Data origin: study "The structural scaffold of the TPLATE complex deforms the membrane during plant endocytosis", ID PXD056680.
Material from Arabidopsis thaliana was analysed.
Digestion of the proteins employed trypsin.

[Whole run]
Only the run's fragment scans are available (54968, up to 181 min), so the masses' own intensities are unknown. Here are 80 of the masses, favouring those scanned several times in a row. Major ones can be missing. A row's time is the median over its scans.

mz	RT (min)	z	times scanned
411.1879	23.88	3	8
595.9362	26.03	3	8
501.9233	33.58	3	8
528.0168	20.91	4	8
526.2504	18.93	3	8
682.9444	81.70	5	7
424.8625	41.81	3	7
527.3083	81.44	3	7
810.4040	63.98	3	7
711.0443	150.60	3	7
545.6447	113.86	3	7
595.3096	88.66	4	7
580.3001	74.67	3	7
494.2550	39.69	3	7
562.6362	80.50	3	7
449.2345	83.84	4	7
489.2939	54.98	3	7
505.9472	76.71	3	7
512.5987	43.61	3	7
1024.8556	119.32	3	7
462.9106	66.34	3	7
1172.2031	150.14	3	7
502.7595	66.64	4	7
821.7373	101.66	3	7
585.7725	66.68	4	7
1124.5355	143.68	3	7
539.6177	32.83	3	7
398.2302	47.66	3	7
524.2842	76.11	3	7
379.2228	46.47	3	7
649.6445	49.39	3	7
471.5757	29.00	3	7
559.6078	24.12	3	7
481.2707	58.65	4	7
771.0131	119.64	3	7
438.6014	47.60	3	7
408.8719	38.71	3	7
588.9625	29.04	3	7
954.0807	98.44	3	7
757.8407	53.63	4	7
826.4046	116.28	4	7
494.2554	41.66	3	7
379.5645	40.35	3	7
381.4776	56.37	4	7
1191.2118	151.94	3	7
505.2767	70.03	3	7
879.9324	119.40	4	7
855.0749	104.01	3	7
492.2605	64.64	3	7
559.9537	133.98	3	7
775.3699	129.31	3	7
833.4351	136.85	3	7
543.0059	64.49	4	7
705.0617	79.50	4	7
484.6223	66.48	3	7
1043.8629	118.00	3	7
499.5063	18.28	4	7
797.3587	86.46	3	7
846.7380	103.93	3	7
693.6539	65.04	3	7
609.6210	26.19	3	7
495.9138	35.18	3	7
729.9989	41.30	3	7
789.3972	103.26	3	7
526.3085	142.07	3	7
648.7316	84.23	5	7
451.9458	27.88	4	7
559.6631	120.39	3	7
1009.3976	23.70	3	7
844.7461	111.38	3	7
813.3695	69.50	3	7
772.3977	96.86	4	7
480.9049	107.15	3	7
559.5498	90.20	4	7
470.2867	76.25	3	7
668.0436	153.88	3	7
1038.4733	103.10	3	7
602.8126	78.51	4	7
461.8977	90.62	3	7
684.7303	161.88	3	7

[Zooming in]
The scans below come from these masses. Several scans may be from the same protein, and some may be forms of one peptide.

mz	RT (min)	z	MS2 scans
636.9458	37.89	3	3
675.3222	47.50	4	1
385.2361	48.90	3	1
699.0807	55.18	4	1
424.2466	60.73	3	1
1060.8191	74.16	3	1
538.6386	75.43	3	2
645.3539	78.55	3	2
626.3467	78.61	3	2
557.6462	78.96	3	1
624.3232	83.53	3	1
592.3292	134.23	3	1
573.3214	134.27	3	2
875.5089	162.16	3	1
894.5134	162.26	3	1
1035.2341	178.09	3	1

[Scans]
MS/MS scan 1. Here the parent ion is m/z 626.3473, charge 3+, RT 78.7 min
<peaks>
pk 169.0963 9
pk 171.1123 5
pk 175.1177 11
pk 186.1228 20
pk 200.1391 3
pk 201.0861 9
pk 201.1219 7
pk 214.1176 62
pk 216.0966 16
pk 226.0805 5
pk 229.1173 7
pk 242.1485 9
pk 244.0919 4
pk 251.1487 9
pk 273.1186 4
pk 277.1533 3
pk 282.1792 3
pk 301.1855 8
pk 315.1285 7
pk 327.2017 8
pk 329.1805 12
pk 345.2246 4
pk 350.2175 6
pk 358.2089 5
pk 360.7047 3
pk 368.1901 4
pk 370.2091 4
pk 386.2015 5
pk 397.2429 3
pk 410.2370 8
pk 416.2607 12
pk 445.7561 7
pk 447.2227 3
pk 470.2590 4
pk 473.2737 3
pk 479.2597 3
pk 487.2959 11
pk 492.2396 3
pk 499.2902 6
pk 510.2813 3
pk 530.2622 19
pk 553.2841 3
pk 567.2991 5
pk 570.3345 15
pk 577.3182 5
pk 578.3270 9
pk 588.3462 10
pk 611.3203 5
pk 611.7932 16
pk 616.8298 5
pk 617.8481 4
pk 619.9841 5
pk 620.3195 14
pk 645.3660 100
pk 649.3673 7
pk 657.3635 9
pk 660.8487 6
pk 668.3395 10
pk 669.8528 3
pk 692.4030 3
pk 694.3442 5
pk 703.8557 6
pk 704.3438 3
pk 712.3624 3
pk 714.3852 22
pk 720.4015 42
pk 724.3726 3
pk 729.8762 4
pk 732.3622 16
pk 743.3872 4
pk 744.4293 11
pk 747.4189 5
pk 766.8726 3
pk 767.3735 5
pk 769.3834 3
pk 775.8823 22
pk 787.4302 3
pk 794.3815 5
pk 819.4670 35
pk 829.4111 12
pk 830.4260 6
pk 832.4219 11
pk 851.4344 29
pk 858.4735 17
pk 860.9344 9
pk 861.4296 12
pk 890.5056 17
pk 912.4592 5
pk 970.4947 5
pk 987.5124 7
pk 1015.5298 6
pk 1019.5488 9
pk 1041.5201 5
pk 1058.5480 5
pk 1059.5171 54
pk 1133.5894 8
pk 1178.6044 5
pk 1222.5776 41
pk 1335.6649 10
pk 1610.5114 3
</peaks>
Plausible peptides:
#1 LHVEVAAVAENVGTAGALR (confidence 0.99)
Peak assignments:
| m/z | ion |
|---|---|
| 175.1177 | y1 |
| 416.2607 | y4 |
| 487.2959 | y5 |
| 588.3462 | y6 |
| 645.3660 | y7 |
| 744.4293 | y8 |
| 858.4735 | y9 |
| 987.5124 | y10 |
| 1058.5480 | y11 |
| 251.1487 | b2 |
| 350.2175 | b3 |
| 479.2597 | b4 |
| 578.3270 | b5 |
| 649.3673 | b6 |
| 720.4015 | b7 |
| 360.7047 | b7 2+ |
| 819.4670 | b8 |
| 410.2370 | b8 2+ |
| 890.5056 | b9 |
| 445.7561 | b9 2+ |
| 1019.5488 | b10 |
| 510.2813 | b10 2+ |
| 1133.5894 | b11 |
| 567.2991 | b11 2+ |
| 616.8298 | b12 2+ |
| 570.3345 | y6-H2O |
| 970.4947 | y10-NH3 |
| 1041.5201 | y11-NH3 |
| 692.4030 | a7 |
| 242.1485 | int. VAA |
| 315.1285 | int. AEN |
| 329.1805 | int. VGTA |

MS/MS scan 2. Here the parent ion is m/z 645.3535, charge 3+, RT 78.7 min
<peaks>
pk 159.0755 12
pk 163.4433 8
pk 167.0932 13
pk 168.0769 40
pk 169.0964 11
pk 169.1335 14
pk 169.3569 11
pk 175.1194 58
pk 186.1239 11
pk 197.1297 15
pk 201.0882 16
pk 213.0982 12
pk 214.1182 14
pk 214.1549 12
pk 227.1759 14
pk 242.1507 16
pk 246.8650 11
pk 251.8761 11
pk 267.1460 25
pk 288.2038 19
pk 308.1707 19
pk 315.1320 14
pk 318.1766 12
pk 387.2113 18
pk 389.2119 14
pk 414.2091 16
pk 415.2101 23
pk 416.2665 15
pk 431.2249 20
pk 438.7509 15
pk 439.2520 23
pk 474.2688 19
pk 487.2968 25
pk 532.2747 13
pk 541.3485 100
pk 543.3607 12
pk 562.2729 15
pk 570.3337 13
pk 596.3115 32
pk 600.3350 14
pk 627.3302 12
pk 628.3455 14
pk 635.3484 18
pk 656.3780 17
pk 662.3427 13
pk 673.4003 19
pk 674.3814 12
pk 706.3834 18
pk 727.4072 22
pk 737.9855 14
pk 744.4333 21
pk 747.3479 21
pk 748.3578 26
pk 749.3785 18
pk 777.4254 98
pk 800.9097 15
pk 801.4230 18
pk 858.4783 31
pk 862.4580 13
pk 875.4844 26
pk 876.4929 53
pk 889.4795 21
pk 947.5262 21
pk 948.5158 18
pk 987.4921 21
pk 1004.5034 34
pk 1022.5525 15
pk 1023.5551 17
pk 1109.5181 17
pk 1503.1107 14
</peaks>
Plausible peptides:
#1 LH[Carbamidomethyl]VEVAAVAENVGTAGALR (confidence 0.45)
#2 [Carbamidomethyl]-LHVEVAAVAENVGTAGALR (confidence 0.25)
The doubt is over which residue is modified.
Peak assignments (first sequence):
| m/z | ion |
|---|---|
| 175.1194 | y1 |
| 288.2038 | y2 |
| 416.2665 | y4 |
| 487.2968 | y5 |
| 744.4333 | y8 |
| 858.4783 | y9 |
| 308.1707 | b2 |
| 635.3484 | b5 |
| 318.1766 | b5 2+ |
| 706.3834 | b6 |
| 777.4254 | b7 |
| 389.2119 | b7 2+ |
| 876.4929 | b8 |
| 438.7509 | b8 2+ |
| 947.5262 | b9 |
| 474.2688 | b9 2+ |
| 570.3337 | y6-H2O |
| 628.3455 | y7-NH3 |
| 727.4072 | y8-NH3 |
| 242.1507 | int. VAA |
| 315.1320 | int. AEN |

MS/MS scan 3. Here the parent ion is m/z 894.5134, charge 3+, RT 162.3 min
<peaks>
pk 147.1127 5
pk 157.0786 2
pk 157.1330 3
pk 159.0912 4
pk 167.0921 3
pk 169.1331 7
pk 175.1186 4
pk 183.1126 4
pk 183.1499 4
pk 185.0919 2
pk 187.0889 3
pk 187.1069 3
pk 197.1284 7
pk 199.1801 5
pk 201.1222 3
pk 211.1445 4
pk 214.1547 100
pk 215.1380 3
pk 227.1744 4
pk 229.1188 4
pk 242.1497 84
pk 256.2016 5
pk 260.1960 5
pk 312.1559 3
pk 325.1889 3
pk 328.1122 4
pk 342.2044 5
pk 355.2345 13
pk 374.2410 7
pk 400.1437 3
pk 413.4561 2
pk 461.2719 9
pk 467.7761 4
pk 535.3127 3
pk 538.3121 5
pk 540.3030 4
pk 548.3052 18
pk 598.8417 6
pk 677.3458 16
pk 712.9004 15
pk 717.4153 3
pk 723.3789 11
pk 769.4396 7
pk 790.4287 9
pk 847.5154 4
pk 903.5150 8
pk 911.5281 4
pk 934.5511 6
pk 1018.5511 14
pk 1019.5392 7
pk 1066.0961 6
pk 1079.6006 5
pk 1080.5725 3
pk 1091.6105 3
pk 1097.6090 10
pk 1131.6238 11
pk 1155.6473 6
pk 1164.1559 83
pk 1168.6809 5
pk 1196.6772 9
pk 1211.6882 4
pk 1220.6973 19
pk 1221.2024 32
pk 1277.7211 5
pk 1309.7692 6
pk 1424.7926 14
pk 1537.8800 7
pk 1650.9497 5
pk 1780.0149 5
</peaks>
Plausible peptides:
#1 [Carbamidomethyl]-ALLPVANRPVLSYVLDLLESSNLK (confidence 0.75)
Peak assignments:
| m/z | ion |
|---|---|
| 147.1127 | y1 |
| 260.1960 | y2 |
| 374.2410 | y3 |
| 461.2719 | y4 |
| 548.3052 | y5 |
| 677.3458 | y6 |
| 790.4287 | y7 |
| 903.5150 | y8 |
| 1018.5511 | y9 |
| 1131.6238 | y10 |
| 1066.0961 | y19 2+ |
| 1164.1559 | y21 2+ |
| 1220.6973 | y22 2+ |
| 242.1497 | b2 |
| 355.2345 | b3 |
| 1211.6882 | b22 2+ |
| 1155.6473 | y21-NH3 2+ |
| 717.4153 | b13-H2O 2+ |
| 214.1547 | a2 |
| 169.1331 | int. PV-CO |
| 183.1126 | int. LS-H2O |
| 183.1499 | int. LP-CO |
| 197.1284 | int. PV |
| 199.1801 | int. LL-CO |
| 201.1222 | int. LS |
| 211.1445 | int. LP |
| 227.1744 | int. LL |
| 229.1188 | int. LD |
| 342.2044 | int. LDL |
| 538.3121 | int. PVANR |
| 1221.2024 | y22 2+ isotope |

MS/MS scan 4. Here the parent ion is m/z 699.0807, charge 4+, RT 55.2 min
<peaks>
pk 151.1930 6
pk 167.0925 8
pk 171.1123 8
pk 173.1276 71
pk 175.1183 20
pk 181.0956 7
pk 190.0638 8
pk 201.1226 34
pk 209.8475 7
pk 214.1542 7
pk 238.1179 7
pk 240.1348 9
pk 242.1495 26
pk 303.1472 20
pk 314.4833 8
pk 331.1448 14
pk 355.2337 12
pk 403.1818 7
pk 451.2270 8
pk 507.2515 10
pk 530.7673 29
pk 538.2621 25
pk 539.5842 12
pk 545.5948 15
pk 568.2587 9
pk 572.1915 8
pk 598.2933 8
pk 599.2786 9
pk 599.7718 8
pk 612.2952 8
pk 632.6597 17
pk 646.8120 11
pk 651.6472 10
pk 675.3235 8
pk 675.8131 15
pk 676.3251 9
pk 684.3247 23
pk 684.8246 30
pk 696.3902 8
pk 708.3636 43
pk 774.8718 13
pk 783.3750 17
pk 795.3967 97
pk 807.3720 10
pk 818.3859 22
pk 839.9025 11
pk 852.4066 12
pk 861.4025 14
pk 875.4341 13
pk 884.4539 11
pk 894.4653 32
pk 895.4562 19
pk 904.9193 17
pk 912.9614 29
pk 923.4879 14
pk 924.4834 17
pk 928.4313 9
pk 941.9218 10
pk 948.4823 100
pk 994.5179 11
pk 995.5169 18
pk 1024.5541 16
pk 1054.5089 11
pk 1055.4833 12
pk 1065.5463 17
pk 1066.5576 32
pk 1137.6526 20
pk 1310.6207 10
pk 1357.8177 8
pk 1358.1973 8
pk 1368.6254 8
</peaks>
Plausible peptides:
#1 AVHRPGGGNVDYSGPTSSC[Carbamidomethyl]VSGLSFER (confidence 0.99)
Peak assignments:
| m/z | ion |
|---|---|
| 175.1183 | y1 |
| 451.2270 | y3 |
| 538.2621 | y4 |
| 708.3636 | y6 |
| 795.3967 | y7 |
| 894.4653 | y8 |
| 171.1123 | b2 |
| 530.7673 | b11 2+ |
| 612.2952 | b12 2+ |
| 1310.6207 | b13 |
| 684.3247 | b14 2+ |
| 783.3750 | b16 2+ |
| 646.8120 | b13-H2O 2+ |
| 675.3235 | b14-H2O 2+ |
| 675.8131 | b14-NH3 2+ |
| 861.4025 | b18-H2O 2+ |
| 684.8246 | b14 2+ isotope |

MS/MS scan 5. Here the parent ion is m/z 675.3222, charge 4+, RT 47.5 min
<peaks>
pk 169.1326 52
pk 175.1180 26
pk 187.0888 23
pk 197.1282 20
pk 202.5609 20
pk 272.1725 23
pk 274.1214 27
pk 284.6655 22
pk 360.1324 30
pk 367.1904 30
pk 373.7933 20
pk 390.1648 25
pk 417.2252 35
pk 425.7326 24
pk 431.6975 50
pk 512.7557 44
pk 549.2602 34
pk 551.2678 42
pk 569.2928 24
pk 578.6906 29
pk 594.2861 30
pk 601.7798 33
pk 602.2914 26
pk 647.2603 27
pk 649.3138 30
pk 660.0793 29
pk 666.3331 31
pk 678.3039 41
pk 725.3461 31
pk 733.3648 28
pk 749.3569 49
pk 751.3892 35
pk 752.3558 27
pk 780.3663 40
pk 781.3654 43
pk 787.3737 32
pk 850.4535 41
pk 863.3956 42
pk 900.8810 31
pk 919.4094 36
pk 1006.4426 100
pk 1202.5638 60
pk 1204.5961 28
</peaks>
Plausible peptides: no confident match

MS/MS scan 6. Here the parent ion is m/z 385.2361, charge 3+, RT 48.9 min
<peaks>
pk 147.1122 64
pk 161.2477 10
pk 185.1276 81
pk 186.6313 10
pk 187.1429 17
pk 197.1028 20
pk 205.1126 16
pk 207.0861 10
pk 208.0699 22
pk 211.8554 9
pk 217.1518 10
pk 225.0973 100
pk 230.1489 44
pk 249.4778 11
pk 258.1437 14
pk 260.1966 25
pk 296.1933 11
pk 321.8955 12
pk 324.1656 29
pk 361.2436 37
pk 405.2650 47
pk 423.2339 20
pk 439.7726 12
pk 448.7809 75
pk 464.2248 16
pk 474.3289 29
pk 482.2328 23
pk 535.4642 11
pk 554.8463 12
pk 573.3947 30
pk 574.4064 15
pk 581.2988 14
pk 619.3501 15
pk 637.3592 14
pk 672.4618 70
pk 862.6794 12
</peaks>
Plausible peptides:
#1 [Carbamidomethyl]-SISHVVITLK (confidence 0.65)
Peak assignments:
| m/z | ion |
|---|---|
| 147.1122 | y1 |
| 260.1966 | y2 |
| 361.2436 | y3 |
| 474.3289 | y4 |
| 573.3947 | y5 |
| 672.4618 | y6 |
| 405.2650 | y7 2+ |
| 448.7809 | y8 2+ |
| 258.1437 | b2 |
| 482.2328 | b4 |
| 581.2988 | b5 |
| 439.7726 | y8-H2O 2+ |
| 464.2248 | b4-H2O |
| 230.1489 | a2 |
| 197.1028 | int. SH-CO |
| 207.0861 | int. SH-H2O |
| 225.0973 | int. SH |
| 324.1656 | int. SHV |
| 423.2339 | int. SHVV |

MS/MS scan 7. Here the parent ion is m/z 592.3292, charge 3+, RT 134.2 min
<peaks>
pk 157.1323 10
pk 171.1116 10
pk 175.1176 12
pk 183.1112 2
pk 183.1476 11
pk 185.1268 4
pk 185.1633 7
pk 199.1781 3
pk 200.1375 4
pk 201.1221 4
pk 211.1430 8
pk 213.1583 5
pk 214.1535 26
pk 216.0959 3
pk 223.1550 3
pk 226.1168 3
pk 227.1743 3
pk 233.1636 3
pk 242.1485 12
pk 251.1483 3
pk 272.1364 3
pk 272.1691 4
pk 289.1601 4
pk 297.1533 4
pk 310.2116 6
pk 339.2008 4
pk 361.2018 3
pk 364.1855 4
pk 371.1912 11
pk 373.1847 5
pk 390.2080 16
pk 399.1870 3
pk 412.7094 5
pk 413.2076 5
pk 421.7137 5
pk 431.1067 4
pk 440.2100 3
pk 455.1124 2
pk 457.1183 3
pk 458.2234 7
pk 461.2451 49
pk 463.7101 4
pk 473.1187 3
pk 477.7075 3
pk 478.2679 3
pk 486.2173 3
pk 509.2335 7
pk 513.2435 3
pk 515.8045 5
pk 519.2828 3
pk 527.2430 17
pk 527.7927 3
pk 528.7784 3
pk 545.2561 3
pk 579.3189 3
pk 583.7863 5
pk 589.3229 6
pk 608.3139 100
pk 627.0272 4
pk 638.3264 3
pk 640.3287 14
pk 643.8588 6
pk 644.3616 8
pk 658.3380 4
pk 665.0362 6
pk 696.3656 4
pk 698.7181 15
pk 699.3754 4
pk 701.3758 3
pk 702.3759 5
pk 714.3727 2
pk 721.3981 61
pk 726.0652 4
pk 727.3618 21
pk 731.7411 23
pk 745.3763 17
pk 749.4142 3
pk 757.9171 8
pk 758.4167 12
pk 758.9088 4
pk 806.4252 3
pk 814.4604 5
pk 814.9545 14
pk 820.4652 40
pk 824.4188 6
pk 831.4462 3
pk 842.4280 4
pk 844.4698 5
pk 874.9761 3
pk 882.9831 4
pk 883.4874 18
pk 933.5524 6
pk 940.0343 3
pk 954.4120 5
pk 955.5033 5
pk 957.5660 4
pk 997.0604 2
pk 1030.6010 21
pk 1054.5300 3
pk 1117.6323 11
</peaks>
Plausible peptides:
#1 [Carbamidomethyl]-ALESSLSPIVIFATNR (confidence 0.55)
#2 ALE[Carbamidomethyl]SSLSPIVIFATNR (confidence 0.10)
The doubt is over which residue is modified.
Peak assignments (first sequence):
| m/z | ion |
|---|---|
| 175.1176 | y1 |
| 289.1601 | y2 |
| 390.2080 | y3 |
| 461.2451 | y4 |
| 608.3139 | y5 |
| 721.3981 | y6 |
| 361.2018 | y6 2+ |
| 820.4652 | y7 |
| 933.5524 | y8 |
| 1030.6010 | y9 |
| 515.8045 | y9 2+ |
| 1117.6323 | y10 |
| 242.1485 | b2 |
| 371.1912 | b3 |
| 458.2234 | b4 |
| 545.2561 | b5 |
| 658.3380 | b6 |
| 745.3763 | b7 |
| 842.4280 | b8 |
| 955.5033 | b9 |
| 272.1364 | y2-NH3 |
| 373.1847 | y3-NH3 |
| 758.4167 | y14-H2O 2+ |
| 758.9088 | y14-NH3 2+ |
| 814.9545 | y15-H2O 2+ |
| 440.2100 | b4-H2O |
| 527.2430 | b5-H2O |
| 640.3287 | b6-H2O |
| 727.3618 | b7-H2O |
| 824.4188 | b8-H2O |
| 214.1535 | a2 |
| 183.1112 | int. SL-H2O |
| 183.1476 | int. PI-CO |
| 185.1633 | int. IV-CO |
| 201.1221 | int. SL |
| 211.1430 | int. PI |
| 213.1583 | int. IV |
| 216.0959 | int. TN |
| 310.2116 | int. PIV |

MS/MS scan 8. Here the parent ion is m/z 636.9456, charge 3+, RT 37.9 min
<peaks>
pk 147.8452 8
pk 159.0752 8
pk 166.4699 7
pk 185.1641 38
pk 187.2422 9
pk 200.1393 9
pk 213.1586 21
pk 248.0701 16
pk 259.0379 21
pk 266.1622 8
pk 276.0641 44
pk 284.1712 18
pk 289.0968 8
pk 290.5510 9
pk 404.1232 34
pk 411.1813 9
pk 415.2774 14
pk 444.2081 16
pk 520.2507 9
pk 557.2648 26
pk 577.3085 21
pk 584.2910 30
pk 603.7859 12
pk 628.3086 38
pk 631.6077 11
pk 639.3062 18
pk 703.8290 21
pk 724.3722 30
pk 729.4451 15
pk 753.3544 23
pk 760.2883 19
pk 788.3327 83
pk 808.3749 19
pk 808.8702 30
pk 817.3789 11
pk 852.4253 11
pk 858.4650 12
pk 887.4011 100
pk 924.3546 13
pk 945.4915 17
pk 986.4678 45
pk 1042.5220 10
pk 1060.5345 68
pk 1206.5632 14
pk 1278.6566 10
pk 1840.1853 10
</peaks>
Plausible peptides:
#1 DC[Carbamidomethyl]QVEAGYVVC[Carbamidomethyl]AGSEHK (confidence 0.99)
Peak assignments:
| m/z | ion |
|---|---|
| 284.1712 | y2 |
| 557.2648 | y5 |
| 628.3086 | y6 |
| 788.3327 | y7 |
| 887.4011 | y8 |
| 444.2081 | y8 2+ |
| 986.4678 | y9 |
| 1206.5632 | y11 |
| 603.7859 | y11 2+ |
| 639.3062 | y12 2+ |
| 703.8290 | y13 2+ |
| 753.3544 | y14 2+ |
| 817.3789 | y15 2+ |
| 276.0641 | b2 |
| 404.1232 | b3 |
| 760.2883 | b7 |
| 266.1622 | y2-H2O |
| 808.3749 | y15-H2O 2+ |
| 808.8702 | y15-NH3 2+ |
| 248.0701 | a2 |
| 289.0968 | int. C[Carbamidomethyl]Q |

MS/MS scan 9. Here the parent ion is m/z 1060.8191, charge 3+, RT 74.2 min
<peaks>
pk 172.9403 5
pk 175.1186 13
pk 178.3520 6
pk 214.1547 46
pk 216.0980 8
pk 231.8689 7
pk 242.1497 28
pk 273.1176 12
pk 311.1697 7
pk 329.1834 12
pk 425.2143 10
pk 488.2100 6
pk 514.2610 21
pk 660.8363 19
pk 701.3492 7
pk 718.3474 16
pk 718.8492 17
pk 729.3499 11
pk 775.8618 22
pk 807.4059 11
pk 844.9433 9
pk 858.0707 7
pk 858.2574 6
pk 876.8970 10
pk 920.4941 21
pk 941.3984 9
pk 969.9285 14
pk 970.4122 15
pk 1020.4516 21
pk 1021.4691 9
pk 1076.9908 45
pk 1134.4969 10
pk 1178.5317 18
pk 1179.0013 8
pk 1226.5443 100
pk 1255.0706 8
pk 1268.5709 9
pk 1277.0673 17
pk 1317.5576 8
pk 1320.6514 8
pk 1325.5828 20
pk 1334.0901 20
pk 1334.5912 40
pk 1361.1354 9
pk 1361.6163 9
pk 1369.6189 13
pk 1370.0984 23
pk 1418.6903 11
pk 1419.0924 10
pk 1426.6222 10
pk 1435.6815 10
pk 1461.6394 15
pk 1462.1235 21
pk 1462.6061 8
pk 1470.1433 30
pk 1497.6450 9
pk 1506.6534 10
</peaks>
Plausible peptides:
#1 [Carbamidomethyl]-LASNANTPSDITGESDDDREDIFAAANSAR (confidence 0.70)
Peak assignments:
| m/z | ion |
|---|---|
| 175.1186 | y1 |
| 807.4059 | y8 |
| 920.4941 | y9 |
| 1320.6514 | y12 |
| 660.8363 | y12 2+ |
| 1435.6815 | y13 |
| 718.3474 | y13 2+ |
| 775.8618 | y14 2+ |
| 876.8970 | y16 2+ |
| 969.9285 | y18 2+ |
| 1020.4516 | y19 2+ |
| 1076.9908 | y20 2+ |
| 1134.4969 | y21 2+ |
| 1226.5443 | y23 2+ |
| 1277.0673 | y24 2+ |
| 1334.0901 | y25 2+ |
| 1369.6189 | y26 2+ |
| 1426.6222 | y27 2+ |
| 1470.1433 | y28 2+ |
| 242.1497 | b2 |
| 329.1834 | b3 |
| 514.2610 | b5 |
| 729.3499 | b7 |
| 1268.5709 | y24-NH3 2+ |
| 1325.5828 | y25-NH3 2+ |
| 1461.6394 | y28-NH3 2+ |
| 311.1697 | b3-H2O |
| 425.2143 | b4-H2O |
| 1179.0013 | b22-NH3 2+ |
| 214.1547 | a2 |
| 216.0980 | int. NT |
| 273.1176 | int. ASN |
| 718.8492 | y13 2+ isotope |
| 1334.5912 | y25 2+ isotope |

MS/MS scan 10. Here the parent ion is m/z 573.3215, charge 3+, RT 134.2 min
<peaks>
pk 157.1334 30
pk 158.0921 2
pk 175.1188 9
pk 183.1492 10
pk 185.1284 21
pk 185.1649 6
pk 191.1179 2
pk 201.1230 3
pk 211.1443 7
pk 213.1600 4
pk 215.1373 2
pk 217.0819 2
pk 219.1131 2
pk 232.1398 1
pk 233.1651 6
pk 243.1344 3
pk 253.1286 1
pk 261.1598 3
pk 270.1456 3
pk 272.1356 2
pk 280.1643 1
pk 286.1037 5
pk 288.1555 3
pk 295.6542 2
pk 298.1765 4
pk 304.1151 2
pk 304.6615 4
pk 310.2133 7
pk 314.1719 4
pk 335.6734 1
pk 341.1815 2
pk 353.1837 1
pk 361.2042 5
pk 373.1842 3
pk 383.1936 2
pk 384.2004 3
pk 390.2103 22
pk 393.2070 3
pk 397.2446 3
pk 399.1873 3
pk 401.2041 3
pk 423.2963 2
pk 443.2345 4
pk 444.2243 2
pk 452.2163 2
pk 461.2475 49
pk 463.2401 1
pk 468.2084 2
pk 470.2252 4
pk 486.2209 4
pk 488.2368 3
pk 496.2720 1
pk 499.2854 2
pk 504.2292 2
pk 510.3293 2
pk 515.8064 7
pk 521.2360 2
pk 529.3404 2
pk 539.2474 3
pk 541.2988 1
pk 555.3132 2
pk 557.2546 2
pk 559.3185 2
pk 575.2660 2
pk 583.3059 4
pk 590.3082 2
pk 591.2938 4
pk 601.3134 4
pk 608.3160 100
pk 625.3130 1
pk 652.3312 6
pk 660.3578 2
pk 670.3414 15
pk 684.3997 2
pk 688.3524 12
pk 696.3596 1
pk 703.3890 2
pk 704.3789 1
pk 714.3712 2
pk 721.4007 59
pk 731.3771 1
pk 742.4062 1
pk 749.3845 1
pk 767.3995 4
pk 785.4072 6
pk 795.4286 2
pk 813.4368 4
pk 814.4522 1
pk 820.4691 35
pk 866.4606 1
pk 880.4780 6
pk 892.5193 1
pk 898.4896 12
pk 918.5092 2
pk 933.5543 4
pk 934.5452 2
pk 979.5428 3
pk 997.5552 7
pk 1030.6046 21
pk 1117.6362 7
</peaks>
Plausible peptides:
#1 ALESSLSPIVIFATNR (confidence 0.99)
Peak assignments:
| m/z | ion |
|---|---|
| 175.1188 | y1 |
| 390.2103 | y3 |
| 461.2475 | y4 |
| 608.3160 | y5 |
| 304.6615 | y5 2+ |
| 721.4007 | y6 |
| 361.2042 | y6 2+ |
| 820.4691 | y7 |
| 933.5543 | y8 |
| 1030.6046 | y9 |
| 515.8064 | y9 2+ |
| 1117.6362 | y10 |
| 559.3185 | y10 2+ |
| 185.1284 | b2 |
| 314.1719 | b3 |
| 401.2041 | b4 |
| 488.2368 | b5 |
| 688.3524 | b7 |
| 785.4072 | b8 |
| 898.4896 | b9 |
| 997.5552 | b10 |
| 158.0921 | y1-NH3 |
| 272.1356 | y2-NH3 |
| 373.1842 | y3-NH3 |
| 443.2345 | y4-H2O |
| 444.2243 | y4-NH3 |
| 590.3082 | y5-H2O |
| 591.2938 | y5-NH3 |
| 295.6542 | y5-H2O 2+ |
| 703.3890 | y6-H2O |
| 704.3789 | y6-NH3 |
| 383.1936 | b4-H2O |
| 470.2252 | b5-H2O |
| 583.3059 | b6-H2O |
| 670.3414 | b7-H2O |
| 767.3995 | b8-H2O |
| 880.4780 | b9-H2O |
| 979.5428 | b10-H2O |
| 157.1334 | a2 |
| 660.3578 | a7 |
| 183.1492 | int. PI-CO |
| 185.1649 | int. IV-CO |
| 191.1179 | int. FA-CO |
| 201.1230 | int. SL |
| 211.1443 | int. PI |
| 213.1600 | int. IV |
| 215.1373 | int. LE-CO |
| 217.0819 | int. ES |
| 219.1131 | int. FA |
| 233.1651 | int. IF-CO |
| 243.1344 | int. LE |
| 261.1598 | int. IF |
| 270.1456 | int. SSL-H2O |
| 280.1643 | int. LSP-H2O |
| 286.1037 | int. ESS-H2O |
| 288.1555 | int. SSL |
| 298.1765 | int. LSP |
| 304.1151 | int. ESS |
| 310.2133 | int. PIV |
| 397.2446 | int. SPIV |
| 423.2963 | int. PIVI |

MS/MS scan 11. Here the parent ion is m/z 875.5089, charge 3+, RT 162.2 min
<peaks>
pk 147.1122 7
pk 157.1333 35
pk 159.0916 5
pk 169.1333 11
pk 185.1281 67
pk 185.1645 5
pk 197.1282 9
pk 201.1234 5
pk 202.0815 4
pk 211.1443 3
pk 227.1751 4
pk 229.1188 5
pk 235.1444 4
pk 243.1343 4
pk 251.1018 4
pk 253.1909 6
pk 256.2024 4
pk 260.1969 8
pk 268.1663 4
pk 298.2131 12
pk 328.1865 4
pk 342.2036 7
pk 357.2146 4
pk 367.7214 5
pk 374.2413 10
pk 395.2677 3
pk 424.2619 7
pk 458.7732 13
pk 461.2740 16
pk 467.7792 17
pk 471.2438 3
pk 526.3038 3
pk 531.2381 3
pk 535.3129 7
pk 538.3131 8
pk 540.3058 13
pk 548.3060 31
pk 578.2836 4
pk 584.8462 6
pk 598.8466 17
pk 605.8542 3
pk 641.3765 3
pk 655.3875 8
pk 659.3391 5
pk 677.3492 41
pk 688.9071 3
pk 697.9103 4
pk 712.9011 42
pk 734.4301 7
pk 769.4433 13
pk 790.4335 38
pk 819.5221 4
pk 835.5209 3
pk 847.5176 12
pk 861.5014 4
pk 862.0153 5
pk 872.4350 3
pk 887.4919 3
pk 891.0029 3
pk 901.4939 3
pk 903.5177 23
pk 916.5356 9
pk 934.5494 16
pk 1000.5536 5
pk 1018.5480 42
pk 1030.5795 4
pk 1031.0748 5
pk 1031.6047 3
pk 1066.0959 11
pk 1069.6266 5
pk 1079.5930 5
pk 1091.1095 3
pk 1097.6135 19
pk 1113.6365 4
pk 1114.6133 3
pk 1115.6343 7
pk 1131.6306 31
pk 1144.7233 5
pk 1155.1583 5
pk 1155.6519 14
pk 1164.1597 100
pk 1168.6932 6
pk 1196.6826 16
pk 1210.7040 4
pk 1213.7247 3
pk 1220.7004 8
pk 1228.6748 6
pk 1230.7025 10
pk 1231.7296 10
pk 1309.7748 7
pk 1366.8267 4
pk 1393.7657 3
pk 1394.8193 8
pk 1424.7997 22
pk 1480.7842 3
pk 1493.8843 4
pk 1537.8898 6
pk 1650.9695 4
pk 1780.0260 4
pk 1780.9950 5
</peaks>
Plausible peptides:
#1 ALLPVANRPVLSYVLDLLESSNLK (confidence 0.99)
Peak assignments:
| m/z | ion |
|---|---|
| 147.1122 | y1 |
| 260.1969 | y2 |
| 374.2413 | y3 |
| 461.2740 | y4 |
| 548.3060 | y5 |
| 677.3492 | y6 |
| 790.4335 | y7 |
| 903.5177 | y8 |
| 1018.5480 | y9 |
| 1131.6306 | y10 |
| 1230.7025 | y11 |
| 1393.7657 | y12 |
| 1480.7842 | y13 |
| 1030.5795 | y18 2+ |
| 1066.0959 | y19 2+ |
| 1115.6343 | y20 2+ |
| 1164.1597 | y21 2+ |
| 1220.7004 | y22 2+ |
| 185.1281 | b2 |
| 298.2131 | b3 |
| 395.2677 | b4 |
| 835.5209 | b8 |
| 1144.7233 | b11 |
| 1394.8193 | b13 |
| 697.9103 | b13 2+ |
| 1493.8843 | b14 |
| 861.5014 | b16 2+ |
| 357.2146 | y3-NH3 |
| 659.3391 | y6-H2O |
| 1114.6133 | y10-NH3 |
| 1155.1583 | y21-H2O 2+ |
| 1155.6519 | y21-NH3 2+ |
| 688.9071 | b13-H2O 2+ |
| 157.1333 | a2 |
| 1366.8267 | a13 |
| 169.1333 | int. PV-CO |
| 197.1282 | int. PV |
| 201.1234 | int. LS |
| 202.0815 | int. SN |
| 211.1443 | int. LP |
| 227.1751 | int. LL |
| 229.1188 | int. LD |
| 243.1343 | int. LE |
| 251.1018 | int. SY |
| 268.1663 | int. PVA |
| 328.1865 | int. VLD |
| 342.2036 | int. LDL |
| 471.2438 | int. DLLE |
| 538.3131 | int. PVANR |
| 1031.0748 | y18 2+ isotope |

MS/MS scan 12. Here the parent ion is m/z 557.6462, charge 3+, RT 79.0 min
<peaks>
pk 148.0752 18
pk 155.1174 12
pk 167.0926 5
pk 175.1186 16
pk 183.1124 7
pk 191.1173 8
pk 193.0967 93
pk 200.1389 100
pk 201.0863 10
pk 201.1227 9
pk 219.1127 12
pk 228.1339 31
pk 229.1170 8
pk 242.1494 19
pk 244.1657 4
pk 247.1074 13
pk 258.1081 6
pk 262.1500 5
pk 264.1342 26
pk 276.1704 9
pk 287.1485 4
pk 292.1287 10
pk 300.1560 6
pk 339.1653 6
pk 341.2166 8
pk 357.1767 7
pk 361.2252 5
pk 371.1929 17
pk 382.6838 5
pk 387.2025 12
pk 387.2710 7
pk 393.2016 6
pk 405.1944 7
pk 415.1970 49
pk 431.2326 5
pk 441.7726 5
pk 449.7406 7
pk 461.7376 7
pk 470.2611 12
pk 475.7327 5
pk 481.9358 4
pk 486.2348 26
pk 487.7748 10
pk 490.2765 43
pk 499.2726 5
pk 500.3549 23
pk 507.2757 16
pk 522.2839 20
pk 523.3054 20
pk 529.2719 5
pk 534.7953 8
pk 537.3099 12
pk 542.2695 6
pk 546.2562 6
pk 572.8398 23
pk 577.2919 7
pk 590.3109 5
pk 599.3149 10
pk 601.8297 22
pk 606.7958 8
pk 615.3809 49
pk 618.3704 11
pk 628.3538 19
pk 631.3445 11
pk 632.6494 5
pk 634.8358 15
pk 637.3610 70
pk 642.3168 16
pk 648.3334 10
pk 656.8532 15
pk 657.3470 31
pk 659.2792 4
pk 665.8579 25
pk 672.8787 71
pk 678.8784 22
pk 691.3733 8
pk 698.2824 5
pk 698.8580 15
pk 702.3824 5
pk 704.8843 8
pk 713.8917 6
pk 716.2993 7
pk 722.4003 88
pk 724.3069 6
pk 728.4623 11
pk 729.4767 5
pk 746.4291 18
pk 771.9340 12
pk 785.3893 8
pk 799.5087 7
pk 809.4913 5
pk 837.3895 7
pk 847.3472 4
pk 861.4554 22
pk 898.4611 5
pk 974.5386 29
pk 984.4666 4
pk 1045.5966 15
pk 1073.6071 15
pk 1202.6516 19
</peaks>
Plausible peptides:
#1 [Carbamidomethyl]-AVLQEVLDQKPAFR (confidence 0.80)
Peak assignments:
| m/z | ion |
|---|---|
| 175.1186 | y1 |
| 490.2765 | y4 |
| 618.3704 | y5 |
| 746.4291 | y6 |
| 861.4554 | y7 |
| 431.2326 | y7 2+ |
| 974.5386 | y8 |
| 487.7748 | y8 2+ |
| 1073.6071 | y9 |
| 537.3099 | y9 2+ |
| 1202.6516 | y10 |
| 601.8297 | y10 2+ |
| 665.8579 | y11 2+ |
| 722.4003 | y12 2+ |
| 481.9358 | y12 3+ |
| 771.9340 | y13 2+ |
| 228.1339 | b2 |
| 341.2166 | b3 |
| 656.8532 | y11-H2O 2+ |
| 657.3470 | y11-NH3 2+ |
| 713.8917 | y12-NH3 2+ |
| 631.3445 | b11-NH3 2+ |
| 200.1389 | a2 |
| 339.1653 | int. QEV-H2O |
| 357.1767 | int. QEV |
| 371.1929 | int. LQE |
| 470.2611 | int. VLQE |

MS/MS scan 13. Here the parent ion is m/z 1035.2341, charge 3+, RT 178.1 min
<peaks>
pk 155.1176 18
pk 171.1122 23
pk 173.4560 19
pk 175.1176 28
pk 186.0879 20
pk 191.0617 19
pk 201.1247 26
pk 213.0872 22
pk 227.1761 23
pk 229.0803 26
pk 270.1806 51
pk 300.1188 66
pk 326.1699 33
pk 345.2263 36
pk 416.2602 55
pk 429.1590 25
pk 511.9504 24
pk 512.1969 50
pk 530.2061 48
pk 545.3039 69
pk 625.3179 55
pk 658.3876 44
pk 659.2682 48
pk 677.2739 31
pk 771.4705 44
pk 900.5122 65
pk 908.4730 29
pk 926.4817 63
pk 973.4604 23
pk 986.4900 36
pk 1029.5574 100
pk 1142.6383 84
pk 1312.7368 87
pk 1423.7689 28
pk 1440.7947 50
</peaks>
Plausible peptides:
#1 AVVLDEGLEPDLIADIQGLLEELIEAGLR (confidence 0.99)
Peak assignments:
| m/z | ion |
|---|---|
| 175.1176 | y1 |
| 345.2263 | y3 |
| 416.2602 | y4 |
| 545.3039 | y5 |
| 658.3876 | y6 |
| 771.4705 | y7 |
| 900.5122 | y8 |
| 1029.5574 | y9 |
| 1142.6383 | y10 |
| 1312.7368 | y12 |
| 1440.7947 | y13 |
| 171.1122 | b2 |
| 270.1806 | b3 |
| 926.4817 | b9 |
| 1423.7689 | y13-NH3 |
| 908.4730 | b9-H2O |
| 186.0879 | int. QG |
| 213.0872 | int. PD |
| 227.1761 | int. LI |
| 326.1699 | int. PDL |
| 625.3179 | int. PDLIAD |

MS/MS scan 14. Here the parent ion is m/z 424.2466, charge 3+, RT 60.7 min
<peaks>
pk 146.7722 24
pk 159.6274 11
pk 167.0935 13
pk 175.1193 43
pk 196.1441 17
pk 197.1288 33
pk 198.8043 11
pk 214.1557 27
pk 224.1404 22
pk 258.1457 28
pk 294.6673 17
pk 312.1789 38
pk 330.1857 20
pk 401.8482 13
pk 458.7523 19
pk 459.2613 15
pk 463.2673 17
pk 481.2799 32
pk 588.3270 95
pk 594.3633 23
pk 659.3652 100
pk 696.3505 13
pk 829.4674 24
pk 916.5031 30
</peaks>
Plausible peptides:
#1 QILSGLAYLHR (confidence 0.99)
Peak assignments:
| m/z | ion |
|---|---|
| 175.1193 | y1 |
| 312.1789 | y2 |
| 588.3270 | y4 |
| 294.6673 | y4 2+ |
| 659.3652 | y5 |
| 330.1857 | y5 2+ |
| 829.4674 | y7 |
| 916.5031 | y8 |
| 458.7523 | y8 2+ |
| 224.1404 | b2-H2O |
| 481.2799 | b5-H2O |
| 594.3633 | b6-H2O |
| 214.1557 | a2 |
| 258.1457 | int. LSG |

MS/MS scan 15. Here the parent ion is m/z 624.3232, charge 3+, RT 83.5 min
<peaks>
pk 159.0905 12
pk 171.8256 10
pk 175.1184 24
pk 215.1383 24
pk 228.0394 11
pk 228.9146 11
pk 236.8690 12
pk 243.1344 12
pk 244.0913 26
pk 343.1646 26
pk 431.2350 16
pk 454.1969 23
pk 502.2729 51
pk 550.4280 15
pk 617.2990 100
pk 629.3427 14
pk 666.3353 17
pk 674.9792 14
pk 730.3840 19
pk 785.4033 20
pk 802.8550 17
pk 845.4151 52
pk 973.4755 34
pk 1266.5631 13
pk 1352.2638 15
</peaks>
Plausible peptides:
#1 EIVQDVTLQDLDAANAR (confidence 0.99)
Peak assignments:
| m/z | ion |
|---|---|
| 175.1184 | y1 |
| 431.2350 | y4 |
| 502.2729 | y5 |
| 617.2990 | y6 |
| 730.3840 | y7 |
| 845.4151 | y8 |
| 973.4755 | y9 |
| 243.1344 | b2 |
| 785.4033 | b7 |
| 215.1383 | a2 |
| 244.0913 | int. QD |

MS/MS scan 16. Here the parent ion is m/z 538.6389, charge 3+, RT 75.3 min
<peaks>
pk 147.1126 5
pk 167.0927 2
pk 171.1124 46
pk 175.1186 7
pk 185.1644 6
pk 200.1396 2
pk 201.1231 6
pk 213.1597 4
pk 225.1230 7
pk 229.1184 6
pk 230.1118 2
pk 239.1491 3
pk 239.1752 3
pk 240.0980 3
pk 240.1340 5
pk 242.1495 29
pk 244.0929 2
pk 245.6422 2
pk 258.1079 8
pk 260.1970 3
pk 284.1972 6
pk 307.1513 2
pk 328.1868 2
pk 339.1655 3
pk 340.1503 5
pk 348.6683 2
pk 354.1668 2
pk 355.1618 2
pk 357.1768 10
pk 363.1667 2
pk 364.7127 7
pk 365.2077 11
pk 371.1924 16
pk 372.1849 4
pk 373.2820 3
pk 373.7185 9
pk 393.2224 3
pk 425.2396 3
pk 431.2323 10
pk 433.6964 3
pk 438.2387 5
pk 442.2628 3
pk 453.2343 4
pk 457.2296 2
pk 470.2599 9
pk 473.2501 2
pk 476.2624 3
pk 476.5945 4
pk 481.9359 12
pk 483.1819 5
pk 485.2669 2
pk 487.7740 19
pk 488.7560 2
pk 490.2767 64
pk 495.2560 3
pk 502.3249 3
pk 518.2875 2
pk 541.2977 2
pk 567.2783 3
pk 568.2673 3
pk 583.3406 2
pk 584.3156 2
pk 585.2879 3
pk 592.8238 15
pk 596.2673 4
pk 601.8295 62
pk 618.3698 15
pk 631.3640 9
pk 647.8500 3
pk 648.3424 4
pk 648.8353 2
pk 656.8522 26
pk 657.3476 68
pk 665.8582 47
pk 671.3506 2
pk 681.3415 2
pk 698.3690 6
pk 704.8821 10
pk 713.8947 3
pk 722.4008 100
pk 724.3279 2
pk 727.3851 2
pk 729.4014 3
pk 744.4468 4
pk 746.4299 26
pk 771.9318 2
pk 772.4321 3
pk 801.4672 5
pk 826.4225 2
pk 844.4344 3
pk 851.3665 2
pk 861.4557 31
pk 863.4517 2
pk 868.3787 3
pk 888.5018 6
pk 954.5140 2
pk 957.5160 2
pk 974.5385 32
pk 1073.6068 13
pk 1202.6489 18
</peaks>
Plausible peptides:
#1 AVLQEVLDQKPAFR (confidence 0.99)
Peak assignments:
| m/z | ion |
|---|---|
| 175.1186 | y1 |
| 393.2224 | y3 |
| 490.2767 | y4 |
| 245.6422 | y4 2+ |
| 618.3698 | y5 |
| 746.4299 | y6 |
| 373.7185 | y6 2+ |
| 861.4557 | y7 |
| 431.2323 | y7 2+ |
| 974.5385 | y8 |
| 487.7740 | y8 2+ |
| 1073.6068 | y9 |
| 1202.6489 | y10 |
| 601.8295 | y10 2+ |
| 665.8582 | y11 2+ |
| 722.4008 | y12 2+ |
| 481.9359 | y12 3+ |
| 771.9318 | y13 2+ |
| 171.1124 | b2 |
| 284.1972 | b3 |
| 541.2977 | b5 |
| 473.2501 | y4-NH3 |
| 729.4014 | y6-NH3 |
| 365.2077 | y6-NH3 2+ |
| 844.4344 | y7-NH3 |
| 957.5160 | y8-NH3 |
| 592.8238 | y10-H2O 2+ |
| 656.8522 | y11-H2O 2+ |
| 657.3476 | y11-NH3 2+ |
| 185.1644 | int. VL-CO |
| 201.1231 | int. EV-CO |
| 213.1597 | int. VL |
| 229.1184 | int. EV |
| 230.1118 | int. QE-CO |
| 240.0980 | int. QE-H2O |
| 242.1495 | int. LQ |
| 244.0929 | int. DQ |
| 258.1079 | int. QE |
| 328.1868 | int. VLD |
| 339.1655 | int. QEV-H2O |
| 357.1768 | int. QEV |
| 371.1924 | int. LQE |
| 372.1849 | int. DQK |
| 457.2296 | int. EVLD |
| 470.2599 | int. VLQE |
| 772.4321 | y13 2+ isotope |

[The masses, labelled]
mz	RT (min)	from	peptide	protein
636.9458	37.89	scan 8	DC[Carbamidomethyl]QVEAGYVVC[Carbamidomethyl]AGSEHK	Translation initiation factor eIF2B subunit gamma (Q1G3F7)
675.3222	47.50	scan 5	unknown	-
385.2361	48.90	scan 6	[Carbamidomethyl]-SISHVVITLK (uncertain)	RIN1, if the peptide is right
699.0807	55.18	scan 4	AVHRPGGGNVDYSGPTSSC[Carbamidomethyl]VSGLSFER	Uncharacterized protein (A0A178UM03)
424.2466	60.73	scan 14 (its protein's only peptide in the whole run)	QILSGLAYLHR	MKK5 (rests on one peptide)
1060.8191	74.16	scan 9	[Carbamidomethyl]-LASNANTPSDITGESDDDREDIFAAANSAR (uncertain)	Uncharacterized protein (A0A178UM03), if the peptide is right
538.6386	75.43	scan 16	AVLQEVLDQKPAFR	Translation initiation factor eIF2B subunit gamma (Q1G3F7)
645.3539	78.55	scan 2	LH[Carbamidomethyl]VEVAAVAENVGTAGALR (only a guess)	Translation initiation factor eIF2B subunit gamma (Q1G3F7), if the peptide is right
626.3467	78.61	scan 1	LHVEVAAVAENVGTAGALR	Translation initiation factor eIF2B subunit gamma (Q1G3F7)
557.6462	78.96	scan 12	[Carbamidomethyl]-AVLQEVLDQKPAFR (uncertain)	Translation initiation factor eIF2B subunit gamma (Q1G3F7), if the peptide is right
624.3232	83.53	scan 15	EIVQDVTLQDLDAANAR	RIN1
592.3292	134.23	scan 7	[Carbamidomethyl]-ALESSLSPIVIFATNR (uncertain)	RIN1, if the peptide is right
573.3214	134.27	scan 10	ALESSLSPIVIFATNR	RIN1
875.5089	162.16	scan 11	ALLPVANRPVLSYVLDLLESSNLK	Translation initiation factor eIF2B subunit gamma (Q1G3F7)
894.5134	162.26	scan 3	[Carbamidomethyl]-ALLPVANRPVLSYVLDLLESSNLK (uncertain)	Translation initiation factor eIF2B subunit gamma (Q1G3F7), if the peptide is right
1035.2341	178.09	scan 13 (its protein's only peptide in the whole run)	AVVLDEGLEPDLIADIQGLLEELIEAGLR	NUP205 (rests on one peptide)

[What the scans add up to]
- Scans 1, 8, 11 and 16: 4 peptides of Translation initiation factor eIF2B subunit gamma (At5g19485, Q1G3F7). These scans cover residues 27-50, 77-95, 218-231 and 433-449 of its 456 residues. Scans 2, 3 and 12 may belong here too.
- Scans 10 and 15: 2 peptides of RuvB-like protein 1 (RIN1, Q9FMR9). These scans cover residues 236-252 and 321-336 of its 458 residues. Scans 6 and 7 may belong here too.